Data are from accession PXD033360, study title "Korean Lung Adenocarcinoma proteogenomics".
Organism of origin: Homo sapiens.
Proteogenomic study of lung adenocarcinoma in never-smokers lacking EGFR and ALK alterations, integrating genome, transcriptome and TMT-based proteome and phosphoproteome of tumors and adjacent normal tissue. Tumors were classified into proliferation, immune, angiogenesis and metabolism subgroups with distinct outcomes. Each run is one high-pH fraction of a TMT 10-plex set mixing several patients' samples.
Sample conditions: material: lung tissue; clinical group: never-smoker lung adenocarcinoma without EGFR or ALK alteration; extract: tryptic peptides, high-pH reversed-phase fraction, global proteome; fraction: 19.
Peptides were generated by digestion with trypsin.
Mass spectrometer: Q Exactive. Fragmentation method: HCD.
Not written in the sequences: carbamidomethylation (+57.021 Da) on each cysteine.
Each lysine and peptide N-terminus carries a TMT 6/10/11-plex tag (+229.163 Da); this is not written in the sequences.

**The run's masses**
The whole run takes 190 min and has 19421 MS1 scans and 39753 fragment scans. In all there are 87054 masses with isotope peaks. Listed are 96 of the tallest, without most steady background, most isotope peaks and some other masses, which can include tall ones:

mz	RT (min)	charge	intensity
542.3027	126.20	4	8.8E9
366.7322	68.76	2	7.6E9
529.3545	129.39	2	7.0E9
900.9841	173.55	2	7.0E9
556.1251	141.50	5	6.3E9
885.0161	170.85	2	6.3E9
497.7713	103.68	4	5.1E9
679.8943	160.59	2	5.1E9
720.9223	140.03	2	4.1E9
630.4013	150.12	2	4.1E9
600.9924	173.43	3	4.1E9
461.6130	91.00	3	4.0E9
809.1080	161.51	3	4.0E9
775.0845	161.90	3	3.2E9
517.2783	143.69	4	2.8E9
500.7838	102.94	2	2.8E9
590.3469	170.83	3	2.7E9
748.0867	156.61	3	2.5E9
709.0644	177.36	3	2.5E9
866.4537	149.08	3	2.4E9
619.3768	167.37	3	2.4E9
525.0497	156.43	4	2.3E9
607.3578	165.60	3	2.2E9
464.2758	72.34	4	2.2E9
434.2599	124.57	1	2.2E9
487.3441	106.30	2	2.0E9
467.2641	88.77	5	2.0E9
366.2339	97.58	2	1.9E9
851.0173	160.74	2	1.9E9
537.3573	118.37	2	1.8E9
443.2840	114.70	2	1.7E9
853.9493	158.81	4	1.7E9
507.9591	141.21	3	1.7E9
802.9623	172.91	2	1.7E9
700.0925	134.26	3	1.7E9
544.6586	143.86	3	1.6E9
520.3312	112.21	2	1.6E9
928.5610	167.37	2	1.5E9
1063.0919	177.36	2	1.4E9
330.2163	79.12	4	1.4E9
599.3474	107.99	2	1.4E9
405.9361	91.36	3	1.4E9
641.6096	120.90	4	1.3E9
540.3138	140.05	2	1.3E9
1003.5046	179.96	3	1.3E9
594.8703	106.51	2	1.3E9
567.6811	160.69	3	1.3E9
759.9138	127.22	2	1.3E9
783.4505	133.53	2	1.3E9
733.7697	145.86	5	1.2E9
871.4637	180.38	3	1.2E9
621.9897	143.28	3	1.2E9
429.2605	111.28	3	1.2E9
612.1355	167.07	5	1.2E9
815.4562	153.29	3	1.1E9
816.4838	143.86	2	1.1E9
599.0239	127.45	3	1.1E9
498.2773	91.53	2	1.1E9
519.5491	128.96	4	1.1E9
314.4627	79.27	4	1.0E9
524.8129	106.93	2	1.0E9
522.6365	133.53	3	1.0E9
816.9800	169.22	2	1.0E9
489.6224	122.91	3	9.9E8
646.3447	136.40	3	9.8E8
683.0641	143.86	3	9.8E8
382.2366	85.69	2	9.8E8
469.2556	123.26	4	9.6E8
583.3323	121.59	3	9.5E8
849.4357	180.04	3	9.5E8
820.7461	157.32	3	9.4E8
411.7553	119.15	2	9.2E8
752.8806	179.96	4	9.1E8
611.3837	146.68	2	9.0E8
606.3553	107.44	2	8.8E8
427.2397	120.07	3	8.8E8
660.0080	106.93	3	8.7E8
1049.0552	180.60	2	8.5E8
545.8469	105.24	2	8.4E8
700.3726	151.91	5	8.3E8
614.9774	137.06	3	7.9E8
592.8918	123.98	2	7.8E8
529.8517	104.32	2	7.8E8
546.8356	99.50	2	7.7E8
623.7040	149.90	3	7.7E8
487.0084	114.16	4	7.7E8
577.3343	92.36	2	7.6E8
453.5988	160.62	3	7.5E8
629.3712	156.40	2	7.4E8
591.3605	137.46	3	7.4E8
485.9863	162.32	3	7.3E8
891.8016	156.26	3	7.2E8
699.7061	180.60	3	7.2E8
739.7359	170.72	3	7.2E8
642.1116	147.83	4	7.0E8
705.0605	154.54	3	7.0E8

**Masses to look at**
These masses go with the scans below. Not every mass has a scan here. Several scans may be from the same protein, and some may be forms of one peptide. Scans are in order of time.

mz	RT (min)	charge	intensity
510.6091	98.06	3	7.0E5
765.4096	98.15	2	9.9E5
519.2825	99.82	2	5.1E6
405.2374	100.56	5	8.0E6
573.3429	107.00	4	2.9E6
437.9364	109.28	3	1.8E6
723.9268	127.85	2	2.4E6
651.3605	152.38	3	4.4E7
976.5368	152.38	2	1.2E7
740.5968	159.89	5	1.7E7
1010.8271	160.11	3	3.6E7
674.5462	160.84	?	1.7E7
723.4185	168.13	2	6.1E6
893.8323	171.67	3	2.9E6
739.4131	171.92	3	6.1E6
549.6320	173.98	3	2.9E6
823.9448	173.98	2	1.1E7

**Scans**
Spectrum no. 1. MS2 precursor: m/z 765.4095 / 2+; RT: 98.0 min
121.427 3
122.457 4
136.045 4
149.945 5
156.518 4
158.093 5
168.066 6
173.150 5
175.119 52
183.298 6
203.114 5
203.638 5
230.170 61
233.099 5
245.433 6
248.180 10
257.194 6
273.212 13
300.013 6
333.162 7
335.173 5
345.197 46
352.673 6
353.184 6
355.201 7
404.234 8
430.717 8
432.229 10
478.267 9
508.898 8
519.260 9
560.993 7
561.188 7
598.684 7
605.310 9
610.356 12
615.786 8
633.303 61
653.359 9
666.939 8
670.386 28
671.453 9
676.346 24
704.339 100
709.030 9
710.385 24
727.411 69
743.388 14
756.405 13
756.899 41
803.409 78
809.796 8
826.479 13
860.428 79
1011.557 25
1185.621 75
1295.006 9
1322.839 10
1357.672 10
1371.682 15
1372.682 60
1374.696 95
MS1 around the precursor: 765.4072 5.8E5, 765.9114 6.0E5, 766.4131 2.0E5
Best match: DSSNAVGPPTTVR
Estimated confidence: 99%
Protein: Extracellular sulfatase Sulf-1 (SULF1, Q8IWU6)
Assignments:
y_1-NH3+ 158.093
y_1+ 175.119
tag ion 230.170
b_1+ 345.197
GPPT internal 353.184
y_7-H2O++ 355.201
a_2+ 404.234
b_2+ 432.229
b_3+ 519.260
a_4+ 605.310
b_4+ 633.303
y_6-NH3+ 653.359
y_6+ 670.386
a_5+ 676.346
b_5+ 704.339
y_7-NH3+ 710.385
y_7+ 727.411
parent-H2O++ 756.405
parent-NH3++ 756.899
b_6+ 803.409
y_8+ 826.479
b_7+ 860.428
y_10+ 1011.557
y_12+ 1185.621

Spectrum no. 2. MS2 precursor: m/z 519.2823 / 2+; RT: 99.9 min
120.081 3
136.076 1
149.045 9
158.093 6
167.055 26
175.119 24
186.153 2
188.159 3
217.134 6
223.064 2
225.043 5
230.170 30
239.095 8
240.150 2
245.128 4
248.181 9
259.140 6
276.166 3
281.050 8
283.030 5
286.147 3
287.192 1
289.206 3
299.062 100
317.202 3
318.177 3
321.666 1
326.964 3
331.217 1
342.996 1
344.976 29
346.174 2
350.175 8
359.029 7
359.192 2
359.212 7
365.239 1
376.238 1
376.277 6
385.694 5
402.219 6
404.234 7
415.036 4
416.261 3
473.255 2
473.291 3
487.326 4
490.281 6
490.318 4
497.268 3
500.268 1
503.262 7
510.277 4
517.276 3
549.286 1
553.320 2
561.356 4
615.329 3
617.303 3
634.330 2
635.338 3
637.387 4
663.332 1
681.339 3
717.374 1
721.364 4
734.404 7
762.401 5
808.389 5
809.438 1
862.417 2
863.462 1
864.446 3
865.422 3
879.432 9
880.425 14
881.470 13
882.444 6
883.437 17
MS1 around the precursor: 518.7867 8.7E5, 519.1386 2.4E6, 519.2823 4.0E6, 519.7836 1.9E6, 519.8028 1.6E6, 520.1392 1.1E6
Best match: SSNPFTR
Estimated confidence: 90%
Protein: Cytochrome c oxidase assembly protein COX11, mitochondrial (COX11, Q9Y6N1)
Assignments:
Imm-F 120.081
y_1-NH3+ 158.093
y_1+ 175.119
tag ion 230.170
y_2-NH3+ 259.140
y_2+ 276.166
a_1+ 289.206
b_1+ 317.202
a_2+ 376.238
b_2+ 404.234
a_3+ 490.281
b_3-H2O+ 500.268
y_4-NH3+ 503.262
parent-H2O++ 510.277
b_4+ 615.329
y_5-NH3+ 617.303
y_5+ 634.330
y_6+ 721.364
a_5+ 734.404
b_5+ 762.401

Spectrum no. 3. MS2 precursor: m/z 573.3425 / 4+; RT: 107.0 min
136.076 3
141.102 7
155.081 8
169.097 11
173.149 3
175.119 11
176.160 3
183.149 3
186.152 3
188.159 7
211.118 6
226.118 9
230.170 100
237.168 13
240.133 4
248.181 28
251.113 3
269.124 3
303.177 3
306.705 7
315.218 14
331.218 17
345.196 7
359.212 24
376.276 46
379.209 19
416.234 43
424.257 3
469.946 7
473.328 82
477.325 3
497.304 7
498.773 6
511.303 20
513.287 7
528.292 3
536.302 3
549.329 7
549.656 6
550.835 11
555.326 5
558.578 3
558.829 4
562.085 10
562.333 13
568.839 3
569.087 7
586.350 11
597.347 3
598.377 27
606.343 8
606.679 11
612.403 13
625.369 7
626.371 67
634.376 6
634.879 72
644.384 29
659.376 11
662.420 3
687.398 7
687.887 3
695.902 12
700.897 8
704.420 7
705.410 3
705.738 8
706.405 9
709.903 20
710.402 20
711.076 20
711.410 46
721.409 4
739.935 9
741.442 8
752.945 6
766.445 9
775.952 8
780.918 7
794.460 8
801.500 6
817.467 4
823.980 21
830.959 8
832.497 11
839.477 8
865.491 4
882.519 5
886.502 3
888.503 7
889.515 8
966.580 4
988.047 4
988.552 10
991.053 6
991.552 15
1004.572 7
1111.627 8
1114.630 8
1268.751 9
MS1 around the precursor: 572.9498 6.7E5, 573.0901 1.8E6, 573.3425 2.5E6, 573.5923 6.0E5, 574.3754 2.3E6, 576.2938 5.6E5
Best match: EGPLPAARPAGATLERPK isolated at M+1
Estimated confidence: 99%
Protein: Receptor tyrosine-protein kinase erbB-2 (ERBB2, P04626)
Assignments:
PA-CO internal 141.102
GP internal 155.081
PA internal 169.097
PAG internal 226.118
tag ion 230.170
y_2++ 237.168
PAA internal 240.133
y_3-NH3++ 306.705
y_3++ 315.218
a_1+ 331.218
b_1+ 359.212
y_1+ 376.276
b_2+ 416.234
y_2+ 473.328
b_8++ 511.303
b_3+ 513.287
y_8++ 550.835
y_14+++ 555.326
parent-NH3++++ 568.839
parent-NH3++++ 13C 569.087
y_9++ 586.350
a_4+ 598.377
b_16+++ 606.343
b_16+++ 13C 606.679
y_3-NH3+ 612.403
b_4+ 626.371
y_10++ 634.879
y_17+++ 644.384
b_12++ 659.376
b_13-H2O++ 700.897
y_11-NH3++ 704.420
b_5-H2O+ 705.410
b_13++ 709.903
b_13++ 13C 710.402
y_12-NH3++ 739.935
y_4-NH3+ 741.442
b_14++ 766.445
b_6+ 794.460
y_14-NH3++ 823.980
b_15++ 830.959
y_14++ 832.497
b_7+ 865.491
b_8-NH3+ 1004.572
y_10+ 1268.751

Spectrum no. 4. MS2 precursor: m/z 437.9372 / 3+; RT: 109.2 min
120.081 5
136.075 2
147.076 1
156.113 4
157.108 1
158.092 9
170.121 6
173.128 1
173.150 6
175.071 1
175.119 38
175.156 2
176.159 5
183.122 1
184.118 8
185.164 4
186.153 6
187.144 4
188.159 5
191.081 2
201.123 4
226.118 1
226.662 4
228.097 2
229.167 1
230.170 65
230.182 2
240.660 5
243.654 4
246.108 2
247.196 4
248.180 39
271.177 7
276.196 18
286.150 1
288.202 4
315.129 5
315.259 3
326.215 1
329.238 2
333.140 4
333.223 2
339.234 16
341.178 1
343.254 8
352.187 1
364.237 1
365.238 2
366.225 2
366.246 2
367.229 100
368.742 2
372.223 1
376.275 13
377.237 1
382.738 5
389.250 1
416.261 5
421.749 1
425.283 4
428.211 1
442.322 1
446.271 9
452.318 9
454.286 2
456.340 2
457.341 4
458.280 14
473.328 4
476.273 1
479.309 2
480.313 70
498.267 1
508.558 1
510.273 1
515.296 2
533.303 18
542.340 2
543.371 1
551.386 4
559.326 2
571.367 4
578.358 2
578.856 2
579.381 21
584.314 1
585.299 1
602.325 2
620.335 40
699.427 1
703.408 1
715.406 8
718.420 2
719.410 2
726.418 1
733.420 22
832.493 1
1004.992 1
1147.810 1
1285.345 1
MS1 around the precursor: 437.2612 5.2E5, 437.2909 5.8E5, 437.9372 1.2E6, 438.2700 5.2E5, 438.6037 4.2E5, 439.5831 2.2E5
Best match: HLVLSSGTLR
Estimated confidence: 99%
Protein: Peroxidasin homolog (PXDN, Q92626)
Assignments:
SS-CO internal 147.076
y_1-H2O+ 157.108
y_1-NH3+ 158.092
LS-CO internal 173.128
SS internal 175.071
y_1+ 175.119
b_1++ 184.118
LS internal 201.123
SGT-H2O internal 228.097
tag ion 230.170
b_2++ 240.660
SGT internal 246.108
y_2-NH3+ 271.177
y_2+ 288.202
SSGT internal 333.140
a_1+ 339.234
b_1+ 367.229
y_3-NH3+ 372.223
y_3+ 389.250
y_4+ 446.271
a_2+ 452.318
b_2+ 480.313
y_5-H2O+ 515.296
y_5+ 533.303
a_3+ 551.386
b_3+ 579.381
y_6-H2O+ 602.325
y_6+ 620.335
y_7-H2O+ 715.406
y_7+ 733.420
y_8+ 832.493

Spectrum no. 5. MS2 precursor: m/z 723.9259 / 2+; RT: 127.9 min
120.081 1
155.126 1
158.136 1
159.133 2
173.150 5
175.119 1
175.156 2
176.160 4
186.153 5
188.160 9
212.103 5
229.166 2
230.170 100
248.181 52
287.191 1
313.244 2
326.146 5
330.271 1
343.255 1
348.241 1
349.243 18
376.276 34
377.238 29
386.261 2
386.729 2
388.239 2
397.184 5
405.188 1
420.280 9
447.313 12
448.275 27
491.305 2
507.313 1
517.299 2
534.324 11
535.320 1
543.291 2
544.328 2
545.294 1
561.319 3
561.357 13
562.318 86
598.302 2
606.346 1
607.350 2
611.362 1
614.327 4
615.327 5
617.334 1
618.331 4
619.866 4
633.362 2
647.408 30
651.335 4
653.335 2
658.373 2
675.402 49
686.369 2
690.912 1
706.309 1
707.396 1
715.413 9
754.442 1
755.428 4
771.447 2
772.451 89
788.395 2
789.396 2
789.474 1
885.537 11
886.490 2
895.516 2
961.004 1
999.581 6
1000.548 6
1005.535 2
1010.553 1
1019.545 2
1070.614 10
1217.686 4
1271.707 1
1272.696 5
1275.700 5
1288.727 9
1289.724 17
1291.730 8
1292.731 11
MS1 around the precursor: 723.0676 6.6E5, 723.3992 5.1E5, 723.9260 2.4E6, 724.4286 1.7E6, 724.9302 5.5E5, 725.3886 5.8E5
Best match: FANLPNNAK
Estimated confidence: 99%
Protein: Tether containing UBX domain for GLUT4 (ASPSCR1, Q9BZE9)
Assignments:
Imm-F 120.081
PN internal 212.103
tag ion 230.170
PNN internal 326.146
a_1+ 349.243
y_1+ 376.276
b_1+ 377.238
y_5++ 386.729
PNNA internal 397.184
a_2+ 420.280
y_2+ 447.313
b_2+ 448.275
a_3+ 534.324
y_3-NH3+ 544.328
b_3-NH3+ 545.294
y_3+ 561.357
b_3+ 562.318
a_4+ 647.408
b_4-NH3+ 658.373
b_4+ 675.402
parent-NH3++ 715.413
b_5-H2O+ 754.442
b_5-NH3+ 755.428
b_5+ 772.451
y_6+ 885.537
b_6+ 886.490
y_7+ 999.581
b_7+ 1000.548
y_8+ 1070.614

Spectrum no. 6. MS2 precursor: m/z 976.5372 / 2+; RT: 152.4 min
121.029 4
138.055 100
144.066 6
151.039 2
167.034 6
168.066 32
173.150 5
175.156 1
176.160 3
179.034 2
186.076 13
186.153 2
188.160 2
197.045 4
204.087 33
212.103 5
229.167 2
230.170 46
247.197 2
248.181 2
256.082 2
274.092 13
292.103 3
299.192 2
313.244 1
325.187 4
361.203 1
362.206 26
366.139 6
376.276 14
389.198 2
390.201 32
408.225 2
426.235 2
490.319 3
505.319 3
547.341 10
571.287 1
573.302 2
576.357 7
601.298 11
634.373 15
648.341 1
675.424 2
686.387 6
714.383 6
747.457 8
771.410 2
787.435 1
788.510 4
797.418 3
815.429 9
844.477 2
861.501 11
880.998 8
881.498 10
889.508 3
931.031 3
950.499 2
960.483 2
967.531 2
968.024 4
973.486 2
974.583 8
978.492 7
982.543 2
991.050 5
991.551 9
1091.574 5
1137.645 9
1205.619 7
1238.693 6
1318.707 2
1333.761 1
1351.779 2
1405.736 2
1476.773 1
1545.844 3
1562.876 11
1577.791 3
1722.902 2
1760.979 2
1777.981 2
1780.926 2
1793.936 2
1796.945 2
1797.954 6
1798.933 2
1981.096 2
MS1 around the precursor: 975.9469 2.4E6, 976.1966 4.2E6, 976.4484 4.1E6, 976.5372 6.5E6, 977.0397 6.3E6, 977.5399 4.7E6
Best match: CPNLTYLNLSGNK
Estimated confidence: 99%
Protein: Acidic leucine-rich nuclear phosphoprotein 32 family member E (ANP32E, Q9BTT0)
Assignments:
tag ion 230.170
PNL internal 325.187
a_1+ 362.206
y_1+ 376.276
b_1+ 390.201
PNLT internal 426.235
y_2+ 490.319
y_3+ 547.341
a_3+ 573.302
b_3+ 601.298
y_4+ 634.373
a_4+ 686.387
b_4+ 714.383
y_5+ 747.457
a_5+ 787.435
b_5-H2O+ 797.418
b_5+ 815.429
y_6-NH3+ 844.477
y_6+ 861.501
a_6+ 950.499
b_6-H2O+ 960.483
parent-H2O++ 967.531
parent-NH3++ 968.024
y_7+ 974.583
b_6+ 978.492
b_7+ 1091.574
y_8+ 1137.645
b_8+ 1205.619
y_9+ 1238.693
b_9+ 1318.707
y_10-H2O+ 1333.761
y_10+ 1351.779
b_10+ 1405.736
y_12-NH3+ 1545.844
y_12+ 1562.876

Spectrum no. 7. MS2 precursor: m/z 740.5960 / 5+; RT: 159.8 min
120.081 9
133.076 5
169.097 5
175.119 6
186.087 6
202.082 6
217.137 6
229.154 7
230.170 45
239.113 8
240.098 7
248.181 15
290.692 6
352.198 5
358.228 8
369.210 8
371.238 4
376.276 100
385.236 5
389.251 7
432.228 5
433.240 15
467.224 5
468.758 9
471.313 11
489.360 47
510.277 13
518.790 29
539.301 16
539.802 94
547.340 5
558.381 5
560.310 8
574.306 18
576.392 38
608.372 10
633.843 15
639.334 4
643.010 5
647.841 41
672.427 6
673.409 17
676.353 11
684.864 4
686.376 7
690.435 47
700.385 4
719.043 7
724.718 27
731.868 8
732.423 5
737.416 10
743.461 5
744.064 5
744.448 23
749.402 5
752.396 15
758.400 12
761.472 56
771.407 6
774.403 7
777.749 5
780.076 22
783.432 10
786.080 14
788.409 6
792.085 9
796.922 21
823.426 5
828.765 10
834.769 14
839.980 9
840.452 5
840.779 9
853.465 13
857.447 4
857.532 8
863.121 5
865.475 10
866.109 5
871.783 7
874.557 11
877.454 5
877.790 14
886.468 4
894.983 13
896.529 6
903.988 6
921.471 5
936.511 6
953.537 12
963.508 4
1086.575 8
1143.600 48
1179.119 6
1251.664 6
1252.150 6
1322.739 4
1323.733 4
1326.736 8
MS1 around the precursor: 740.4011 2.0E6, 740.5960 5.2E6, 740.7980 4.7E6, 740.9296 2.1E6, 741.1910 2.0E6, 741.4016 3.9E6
Best match: QLHEQAM(ox)QFGQLLTHLDTTQQMIANSLK
Estimated confidence: 55%
Alternative assignments: QLHEQAMQFGQLLTHLDTTQQM(ox)IANSLK [35%]
Positional isomers that this scan does not fully resolve.
Protein: Dynactin subunit 2 (DCTN2, Q13561)
Assignments under the best match:
Imm-F 120.081
tag ion 230.170
LTH internal 352.198
b_1+ 358.228
b_4++ 369.210
y_1+ 376.276
b_5++ 433.240
THLD internal 467.224
b_6++ 468.758
b_2+ 471.313
y_2+ 489.360
y_3-H2O+ 558.381
y_3+ 576.392
b_3+ 608.372
y_4-H2O+ 672.427
y_4-NH3+ 673.409
y_4+ 690.435
b_4+ 737.416
y_5-H2O+ 743.461
y_5-NH3+ 744.448
y_5+ 761.472
y_6-NH3+ 857.532
b_5+ 865.475
y_6+ 874.557
b_6+ 936.511

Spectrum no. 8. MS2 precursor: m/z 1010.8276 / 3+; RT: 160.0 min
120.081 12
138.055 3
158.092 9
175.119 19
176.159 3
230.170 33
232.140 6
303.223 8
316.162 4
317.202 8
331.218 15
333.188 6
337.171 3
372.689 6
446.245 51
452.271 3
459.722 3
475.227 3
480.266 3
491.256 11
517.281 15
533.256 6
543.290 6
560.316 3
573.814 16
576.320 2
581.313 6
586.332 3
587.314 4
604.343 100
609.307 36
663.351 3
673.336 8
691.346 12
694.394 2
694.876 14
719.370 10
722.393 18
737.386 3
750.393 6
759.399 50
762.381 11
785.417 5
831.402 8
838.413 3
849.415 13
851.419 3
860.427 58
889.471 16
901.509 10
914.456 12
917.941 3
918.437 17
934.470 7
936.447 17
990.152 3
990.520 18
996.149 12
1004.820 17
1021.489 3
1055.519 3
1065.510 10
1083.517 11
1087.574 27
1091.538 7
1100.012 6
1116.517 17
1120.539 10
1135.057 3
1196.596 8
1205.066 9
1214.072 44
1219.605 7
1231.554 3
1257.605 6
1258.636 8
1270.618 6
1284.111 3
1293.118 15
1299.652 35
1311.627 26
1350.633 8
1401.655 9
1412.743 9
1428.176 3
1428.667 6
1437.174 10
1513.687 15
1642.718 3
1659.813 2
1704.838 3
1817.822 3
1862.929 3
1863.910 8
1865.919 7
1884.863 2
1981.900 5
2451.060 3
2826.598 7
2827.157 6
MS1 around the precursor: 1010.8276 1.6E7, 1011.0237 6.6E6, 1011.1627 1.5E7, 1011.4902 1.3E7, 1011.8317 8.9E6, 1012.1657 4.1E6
Best match: TDASSASSFLDSDELERTGIDLGTTGR
Estimated confidence: 99%
Protein: RNA-binding protein 39 (RBM39, Q14498)
Assignments:
Imm-F 120.081
y_1-NH3+ 158.092
y_1+ 175.119
tag ion 230.170
y_2+ 232.140
a_1+ 303.223
y_3-NH3+ 316.162
b_1+ 331.218
y_3+ 333.188
b_2+ 446.245
y_5+ 491.256
b_3+ 517.281
y_11++ 573.814
y_6-H2O+ 586.332
y_6-NH3+ 587.314
y_6+ 604.343
a_5+ 663.351
b_5-H2O+ 673.336
b_5+ 691.346
y_13++ 694.876
y_7+ 719.370
y_14-H2O++ 750.393
y_14++ 759.399
b_6+ 762.381
b_7-H2O+ 831.402
b_7+ 849.415
y_16-H2O++ 851.419
y_16++ 860.427
y_9+ 889.471
y_17++ 917.941
b_8-H2O+ 918.437
b_8+ 936.447
y_10+ 990.520
parent-H2O+++ 1004.820
a_9+ 1055.519
b_9-H2O+ 1065.510
b_9+ 1083.517
y_20++ 1091.538
b_19++ 1100.012
y_21++ 1135.057
b_10+ 1196.596
b_21-H2O++ 1205.066
b_21++ 1214.072
y_24++ 1257.605
y_12-NH3+ 1258.636
b_22++ 1270.618
y_25-H2O++ 1284.111
y_25++ 1293.118
b_11+ 1311.627
y_26++ 1350.633
b_13+ 1513.687
b_14+ 1642.718
b_16+ 1884.863

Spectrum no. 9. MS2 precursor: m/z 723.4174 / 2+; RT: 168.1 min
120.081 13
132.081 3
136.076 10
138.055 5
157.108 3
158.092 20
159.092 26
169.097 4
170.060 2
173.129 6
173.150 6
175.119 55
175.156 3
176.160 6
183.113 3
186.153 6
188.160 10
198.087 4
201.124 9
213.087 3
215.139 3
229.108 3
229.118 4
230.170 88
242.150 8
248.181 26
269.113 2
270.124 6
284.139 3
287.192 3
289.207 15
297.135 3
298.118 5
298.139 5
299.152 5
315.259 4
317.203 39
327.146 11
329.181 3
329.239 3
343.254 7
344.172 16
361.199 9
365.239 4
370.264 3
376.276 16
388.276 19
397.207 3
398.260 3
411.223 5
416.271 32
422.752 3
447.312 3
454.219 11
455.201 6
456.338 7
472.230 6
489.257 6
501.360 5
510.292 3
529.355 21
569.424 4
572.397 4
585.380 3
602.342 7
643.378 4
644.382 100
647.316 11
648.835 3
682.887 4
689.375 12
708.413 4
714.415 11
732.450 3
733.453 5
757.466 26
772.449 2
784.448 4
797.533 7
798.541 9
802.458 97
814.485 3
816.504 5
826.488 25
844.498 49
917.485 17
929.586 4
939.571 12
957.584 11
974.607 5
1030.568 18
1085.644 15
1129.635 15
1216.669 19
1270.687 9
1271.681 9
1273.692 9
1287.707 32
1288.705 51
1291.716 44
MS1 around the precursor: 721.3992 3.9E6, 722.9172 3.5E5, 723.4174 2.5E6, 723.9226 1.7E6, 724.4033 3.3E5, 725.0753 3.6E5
Best match: SVLDLSLQWR
Estimated confidence: 99%
Protein: Tether containing UBX domain for GLUT4 (ASPSCR1, Q9BZE9)
Assignments:
y_1-H2O+ 157.108
y_1-NH3+ 158.092
Imm-W 159.092
LS-CO internal 173.129
y_1+ 175.119
LS-H2O internal 183.113
LS internal 201.124
LD internal 229.118
tag ion 230.170
LQ internal 242.150
a_1+ 289.207
b_1+ 317.203
SLQ internal 329.181
y_2-NH3+ 344.172
y_2+ 361.199
a_2+ 388.276
b_2-H2O+ 398.260
b_2+ 416.271
y_3-NH3+ 472.230
y_3+ 489.257
a_3+ 501.360
b_3+ 529.355
y_4+ 602.342
b_4+ 644.382
y_5+ 689.375
parent-H2O++ 714.415
b_5+ 757.466
y_6-H2O+ 784.448
y_6+ 802.458
a_6+ 816.504
b_6-H2O+ 826.488
b_6+ 844.498
y_7+ 917.485
a_7+ 929.586
b_7-H2O+ 939.571
b_7+ 957.584
y_8+ 1030.568
b_8+ 1085.644
y_9+ 1129.635

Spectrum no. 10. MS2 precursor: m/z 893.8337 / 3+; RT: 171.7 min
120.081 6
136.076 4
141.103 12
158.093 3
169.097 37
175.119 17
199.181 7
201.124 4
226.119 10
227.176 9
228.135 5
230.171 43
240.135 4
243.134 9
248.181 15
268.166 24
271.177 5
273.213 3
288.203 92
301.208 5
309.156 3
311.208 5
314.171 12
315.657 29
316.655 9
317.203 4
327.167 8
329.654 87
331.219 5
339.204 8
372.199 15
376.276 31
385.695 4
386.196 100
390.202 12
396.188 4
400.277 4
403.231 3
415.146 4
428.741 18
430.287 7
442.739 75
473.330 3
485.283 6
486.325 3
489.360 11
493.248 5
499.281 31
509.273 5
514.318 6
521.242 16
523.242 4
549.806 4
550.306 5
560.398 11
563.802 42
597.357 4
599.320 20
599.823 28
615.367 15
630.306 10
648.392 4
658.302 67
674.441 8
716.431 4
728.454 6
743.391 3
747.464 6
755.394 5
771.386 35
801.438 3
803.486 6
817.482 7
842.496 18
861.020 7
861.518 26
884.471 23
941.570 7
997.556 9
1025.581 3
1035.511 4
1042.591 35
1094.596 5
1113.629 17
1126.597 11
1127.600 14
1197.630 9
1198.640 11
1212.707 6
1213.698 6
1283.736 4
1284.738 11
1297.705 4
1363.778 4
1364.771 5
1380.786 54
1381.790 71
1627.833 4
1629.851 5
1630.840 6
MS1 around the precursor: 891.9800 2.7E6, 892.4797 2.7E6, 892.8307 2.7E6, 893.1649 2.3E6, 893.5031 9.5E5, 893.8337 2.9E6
Best match: CMHLLLEAVPAVAPQTSILDLR isolated at M+3
Estimated confidence: 99%
Protein: Peroxidasin homolog (PXDN, Q92626)
Assignments:
PA-CO internal 141.103
y_1-NH3+ 158.093
PA internal 169.097
y_1+ 175.119
LL-CO internal 199.181
SI internal 201.124
PQ internal 226.119
LL internal 227.176
tag ion 230.171
LE internal 243.134
AVP internal 268.166
y_2-NH3+ 271.177
y_2+ 288.203
PQT-H2O internal 309.156
LEA internal 314.171
PQT internal 327.167
b_3++ 329.654
AVPA internal 339.204
b_4++ 386.196
b_1+ 390.202
y_3+ 403.231
b_5++ 442.739
a_2+ 493.248
b_6++ 499.281
b_2+ 521.242
b_7++ 563.802
b_8++ 599.320
b_8++ 13C 599.823
a_3+ 630.306
b_3+ 658.302
y_6+ 716.431
a_4+ 743.391
b_4+ 771.386
y_7+ 817.482
b_5+ 884.471
b_6+ 997.556
y_9+ 1042.591
y_10+ 1113.629
b_7+ 1126.597
b_7+ 13C 1127.600
b_8+ 1197.630
b_8+ 13C 1198.640
y_11+ 1212.707
y_12+ 1283.736
y_12+ 13C 1284.738
y_13+ 1380.786
y_13+ 13C 1381.790

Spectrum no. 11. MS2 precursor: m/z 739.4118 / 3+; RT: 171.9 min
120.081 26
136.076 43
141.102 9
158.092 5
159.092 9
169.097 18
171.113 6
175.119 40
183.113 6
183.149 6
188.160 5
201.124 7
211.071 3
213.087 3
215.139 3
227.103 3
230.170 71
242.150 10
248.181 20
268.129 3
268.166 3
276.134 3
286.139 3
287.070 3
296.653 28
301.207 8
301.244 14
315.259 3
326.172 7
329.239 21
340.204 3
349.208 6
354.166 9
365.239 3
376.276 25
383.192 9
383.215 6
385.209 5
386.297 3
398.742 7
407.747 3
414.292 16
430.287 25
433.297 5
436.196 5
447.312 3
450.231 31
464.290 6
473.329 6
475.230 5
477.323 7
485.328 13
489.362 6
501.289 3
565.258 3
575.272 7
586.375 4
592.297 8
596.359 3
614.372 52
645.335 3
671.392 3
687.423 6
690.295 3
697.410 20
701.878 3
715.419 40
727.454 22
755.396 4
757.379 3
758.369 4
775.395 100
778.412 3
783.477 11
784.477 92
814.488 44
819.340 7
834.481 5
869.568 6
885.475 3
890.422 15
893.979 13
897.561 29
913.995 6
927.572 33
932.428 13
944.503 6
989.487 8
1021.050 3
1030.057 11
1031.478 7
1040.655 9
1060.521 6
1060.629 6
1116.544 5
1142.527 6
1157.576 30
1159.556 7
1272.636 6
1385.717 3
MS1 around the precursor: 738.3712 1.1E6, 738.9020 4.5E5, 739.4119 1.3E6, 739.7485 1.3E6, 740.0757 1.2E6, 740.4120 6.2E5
Best match: VTPSTVLLQVLEDTCRR
Estimated confidence: 99%
Protein: Tether containing UBX domain for GLUT4 (ASPSCR1, Q9BZE9)
Assignments:
y_1-NH3+ 158.092
y_1+ 175.119
tag ion 230.170
TPS-H2O internal 268.129
TPS internal 286.139
y_4++ 296.653
a_1+ 301.244
b_1+ 329.239
y_5++ 354.166
PSTV internal 385.209
b_2+ 430.287
y_7++ 475.230
y_4-NH3+ 575.272
a_4+ 586.375
y_4+ 592.297
b_4-H2O+ 596.359
b_4+ 614.372
y_10++ 645.335
a_5+ 687.423
y_5-NH3+ 690.295
b_5-H2O+ 697.410
y_11++ 701.878
b_5+ 715.419
b_6+ 814.488
y_6-NH3+ 819.340
y_15++ 893.979
b_7+ 927.572
y_7-NH3+ 932.428
y_16++ 944.503
b_8+ 1040.655
y_9-NH3+ 1159.556
y_10-NH3+ 1272.636
y_11-NH3+ 1385.717

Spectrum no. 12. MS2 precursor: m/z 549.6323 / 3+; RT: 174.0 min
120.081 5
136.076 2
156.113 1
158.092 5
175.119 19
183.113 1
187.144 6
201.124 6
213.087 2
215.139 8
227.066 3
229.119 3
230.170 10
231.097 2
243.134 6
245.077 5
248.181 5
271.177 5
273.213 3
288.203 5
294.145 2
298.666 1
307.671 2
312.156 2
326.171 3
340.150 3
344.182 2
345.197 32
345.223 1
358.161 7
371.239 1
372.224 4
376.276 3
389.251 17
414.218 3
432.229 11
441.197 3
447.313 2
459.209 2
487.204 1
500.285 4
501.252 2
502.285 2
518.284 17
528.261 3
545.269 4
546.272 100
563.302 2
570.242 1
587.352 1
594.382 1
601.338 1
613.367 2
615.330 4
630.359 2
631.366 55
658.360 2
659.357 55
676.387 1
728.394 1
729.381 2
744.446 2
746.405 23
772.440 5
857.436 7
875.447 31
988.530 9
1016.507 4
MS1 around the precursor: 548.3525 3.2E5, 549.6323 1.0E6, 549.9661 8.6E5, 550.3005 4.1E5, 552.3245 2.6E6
Best match: N(deam)SNILEDLETLR
Estimated confidence: 99%
Protein: Coatomer subunit delta (ARCN1, P48444)
Assignments:
y_1-NH3+ 158.092
y_1+ 175.119
TL-CO internal 187.144
DL-CO internal 201.124
ET-H2O internal 213.087
TL internal 215.139
ED-H2O internal 227.066
DL internal 229.119
tag ion 230.170
ET internal 231.097
LE internal 243.134
ED internal 245.077
y_2-NH3+ 271.177
y_2+ 288.203
LET-H2O internal 326.171
LED-H2O internal 340.150
LET internal 344.182
b_1+ 345.197
LED internal 358.161
y_3-H2O+ 371.239
y_3-NH3+ 372.224
y_3+ 389.251
b_2-H2O+ 414.218
b_2+ 432.229
DLET internal 459.209
EDLE internal 487.204
y_4-H2O+ 500.285
b_3-H2O+ 528.261
b_3+ 546.272
y_5-H2O+ 613.367
a_4+ 631.366
b_4+ 659.357
y_6-H2O+ 728.394
y_6-NH3+ 729.381
a_5+ 744.446
y_6+ 746.405
b_5+ 772.440
y_7-H2O+ 857.436
y_7+ 875.447
y_8+ 988.530
b_7+ 1016.507

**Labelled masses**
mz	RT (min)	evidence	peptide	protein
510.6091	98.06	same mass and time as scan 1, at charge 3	DSSNAVGPPTTVR	SULF1
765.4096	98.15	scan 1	DSSNAVGPPTTVR	SULF1
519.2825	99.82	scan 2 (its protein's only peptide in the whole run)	SSNPFTR	COX11 (rests on one peptide)
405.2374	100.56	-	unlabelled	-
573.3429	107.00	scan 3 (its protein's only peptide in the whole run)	EGPLPAARPAGATLERPK isolated at M+1	ERBB2 (rests on one peptide)
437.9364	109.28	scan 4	HLVLSSGTLR	PXDN
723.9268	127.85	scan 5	FANLPNNAK	ASPSCR1
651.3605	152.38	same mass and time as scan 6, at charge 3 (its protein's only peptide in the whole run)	CPNLTYLNLSGNK	ANP32E (rests on one peptide)
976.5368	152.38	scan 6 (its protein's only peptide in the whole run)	CPNLTYLNLSGNK	ANP32E (rests on one peptide)
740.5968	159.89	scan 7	QLHEQAM(ox)QFGQLLTHLDTTQQMIANSLK (site uncertain)	DCTN2
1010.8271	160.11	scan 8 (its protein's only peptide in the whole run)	TDASSASSFLDSDELERTGIDLGTTGR	RBM39 (rests on one peptide)
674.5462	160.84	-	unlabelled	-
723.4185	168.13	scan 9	SVLDLSLQWR	ASPSCR1
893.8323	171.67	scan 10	CMHLLLEAVPAVAPQTSILDLR isolated at M+3	PXDN
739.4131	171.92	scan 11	VTPSTVLLQVLEDTCRR	ASPSCR1
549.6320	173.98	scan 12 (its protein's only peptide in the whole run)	N(deam)SNILEDLETLR	ARCN1 (rests on one peptide)
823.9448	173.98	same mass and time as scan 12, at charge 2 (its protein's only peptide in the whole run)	N(deam)SNILEDLETLR	ARCN1 (rests on one peptide)

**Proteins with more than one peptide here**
- Scans 4 and 10: 2 peptides of Peroxidasin homolog (PXDN, Q92626). These scans cover residues 49-70 and 479-488 of its 1479 residues.
- Scans 5, 9 and 11: 3 peptides of Tether containing UBX domain for GLUT4 (ASPSCR1, Q9BZE9). These scans cover residues 26-42 and 57-75 of its 553 residues.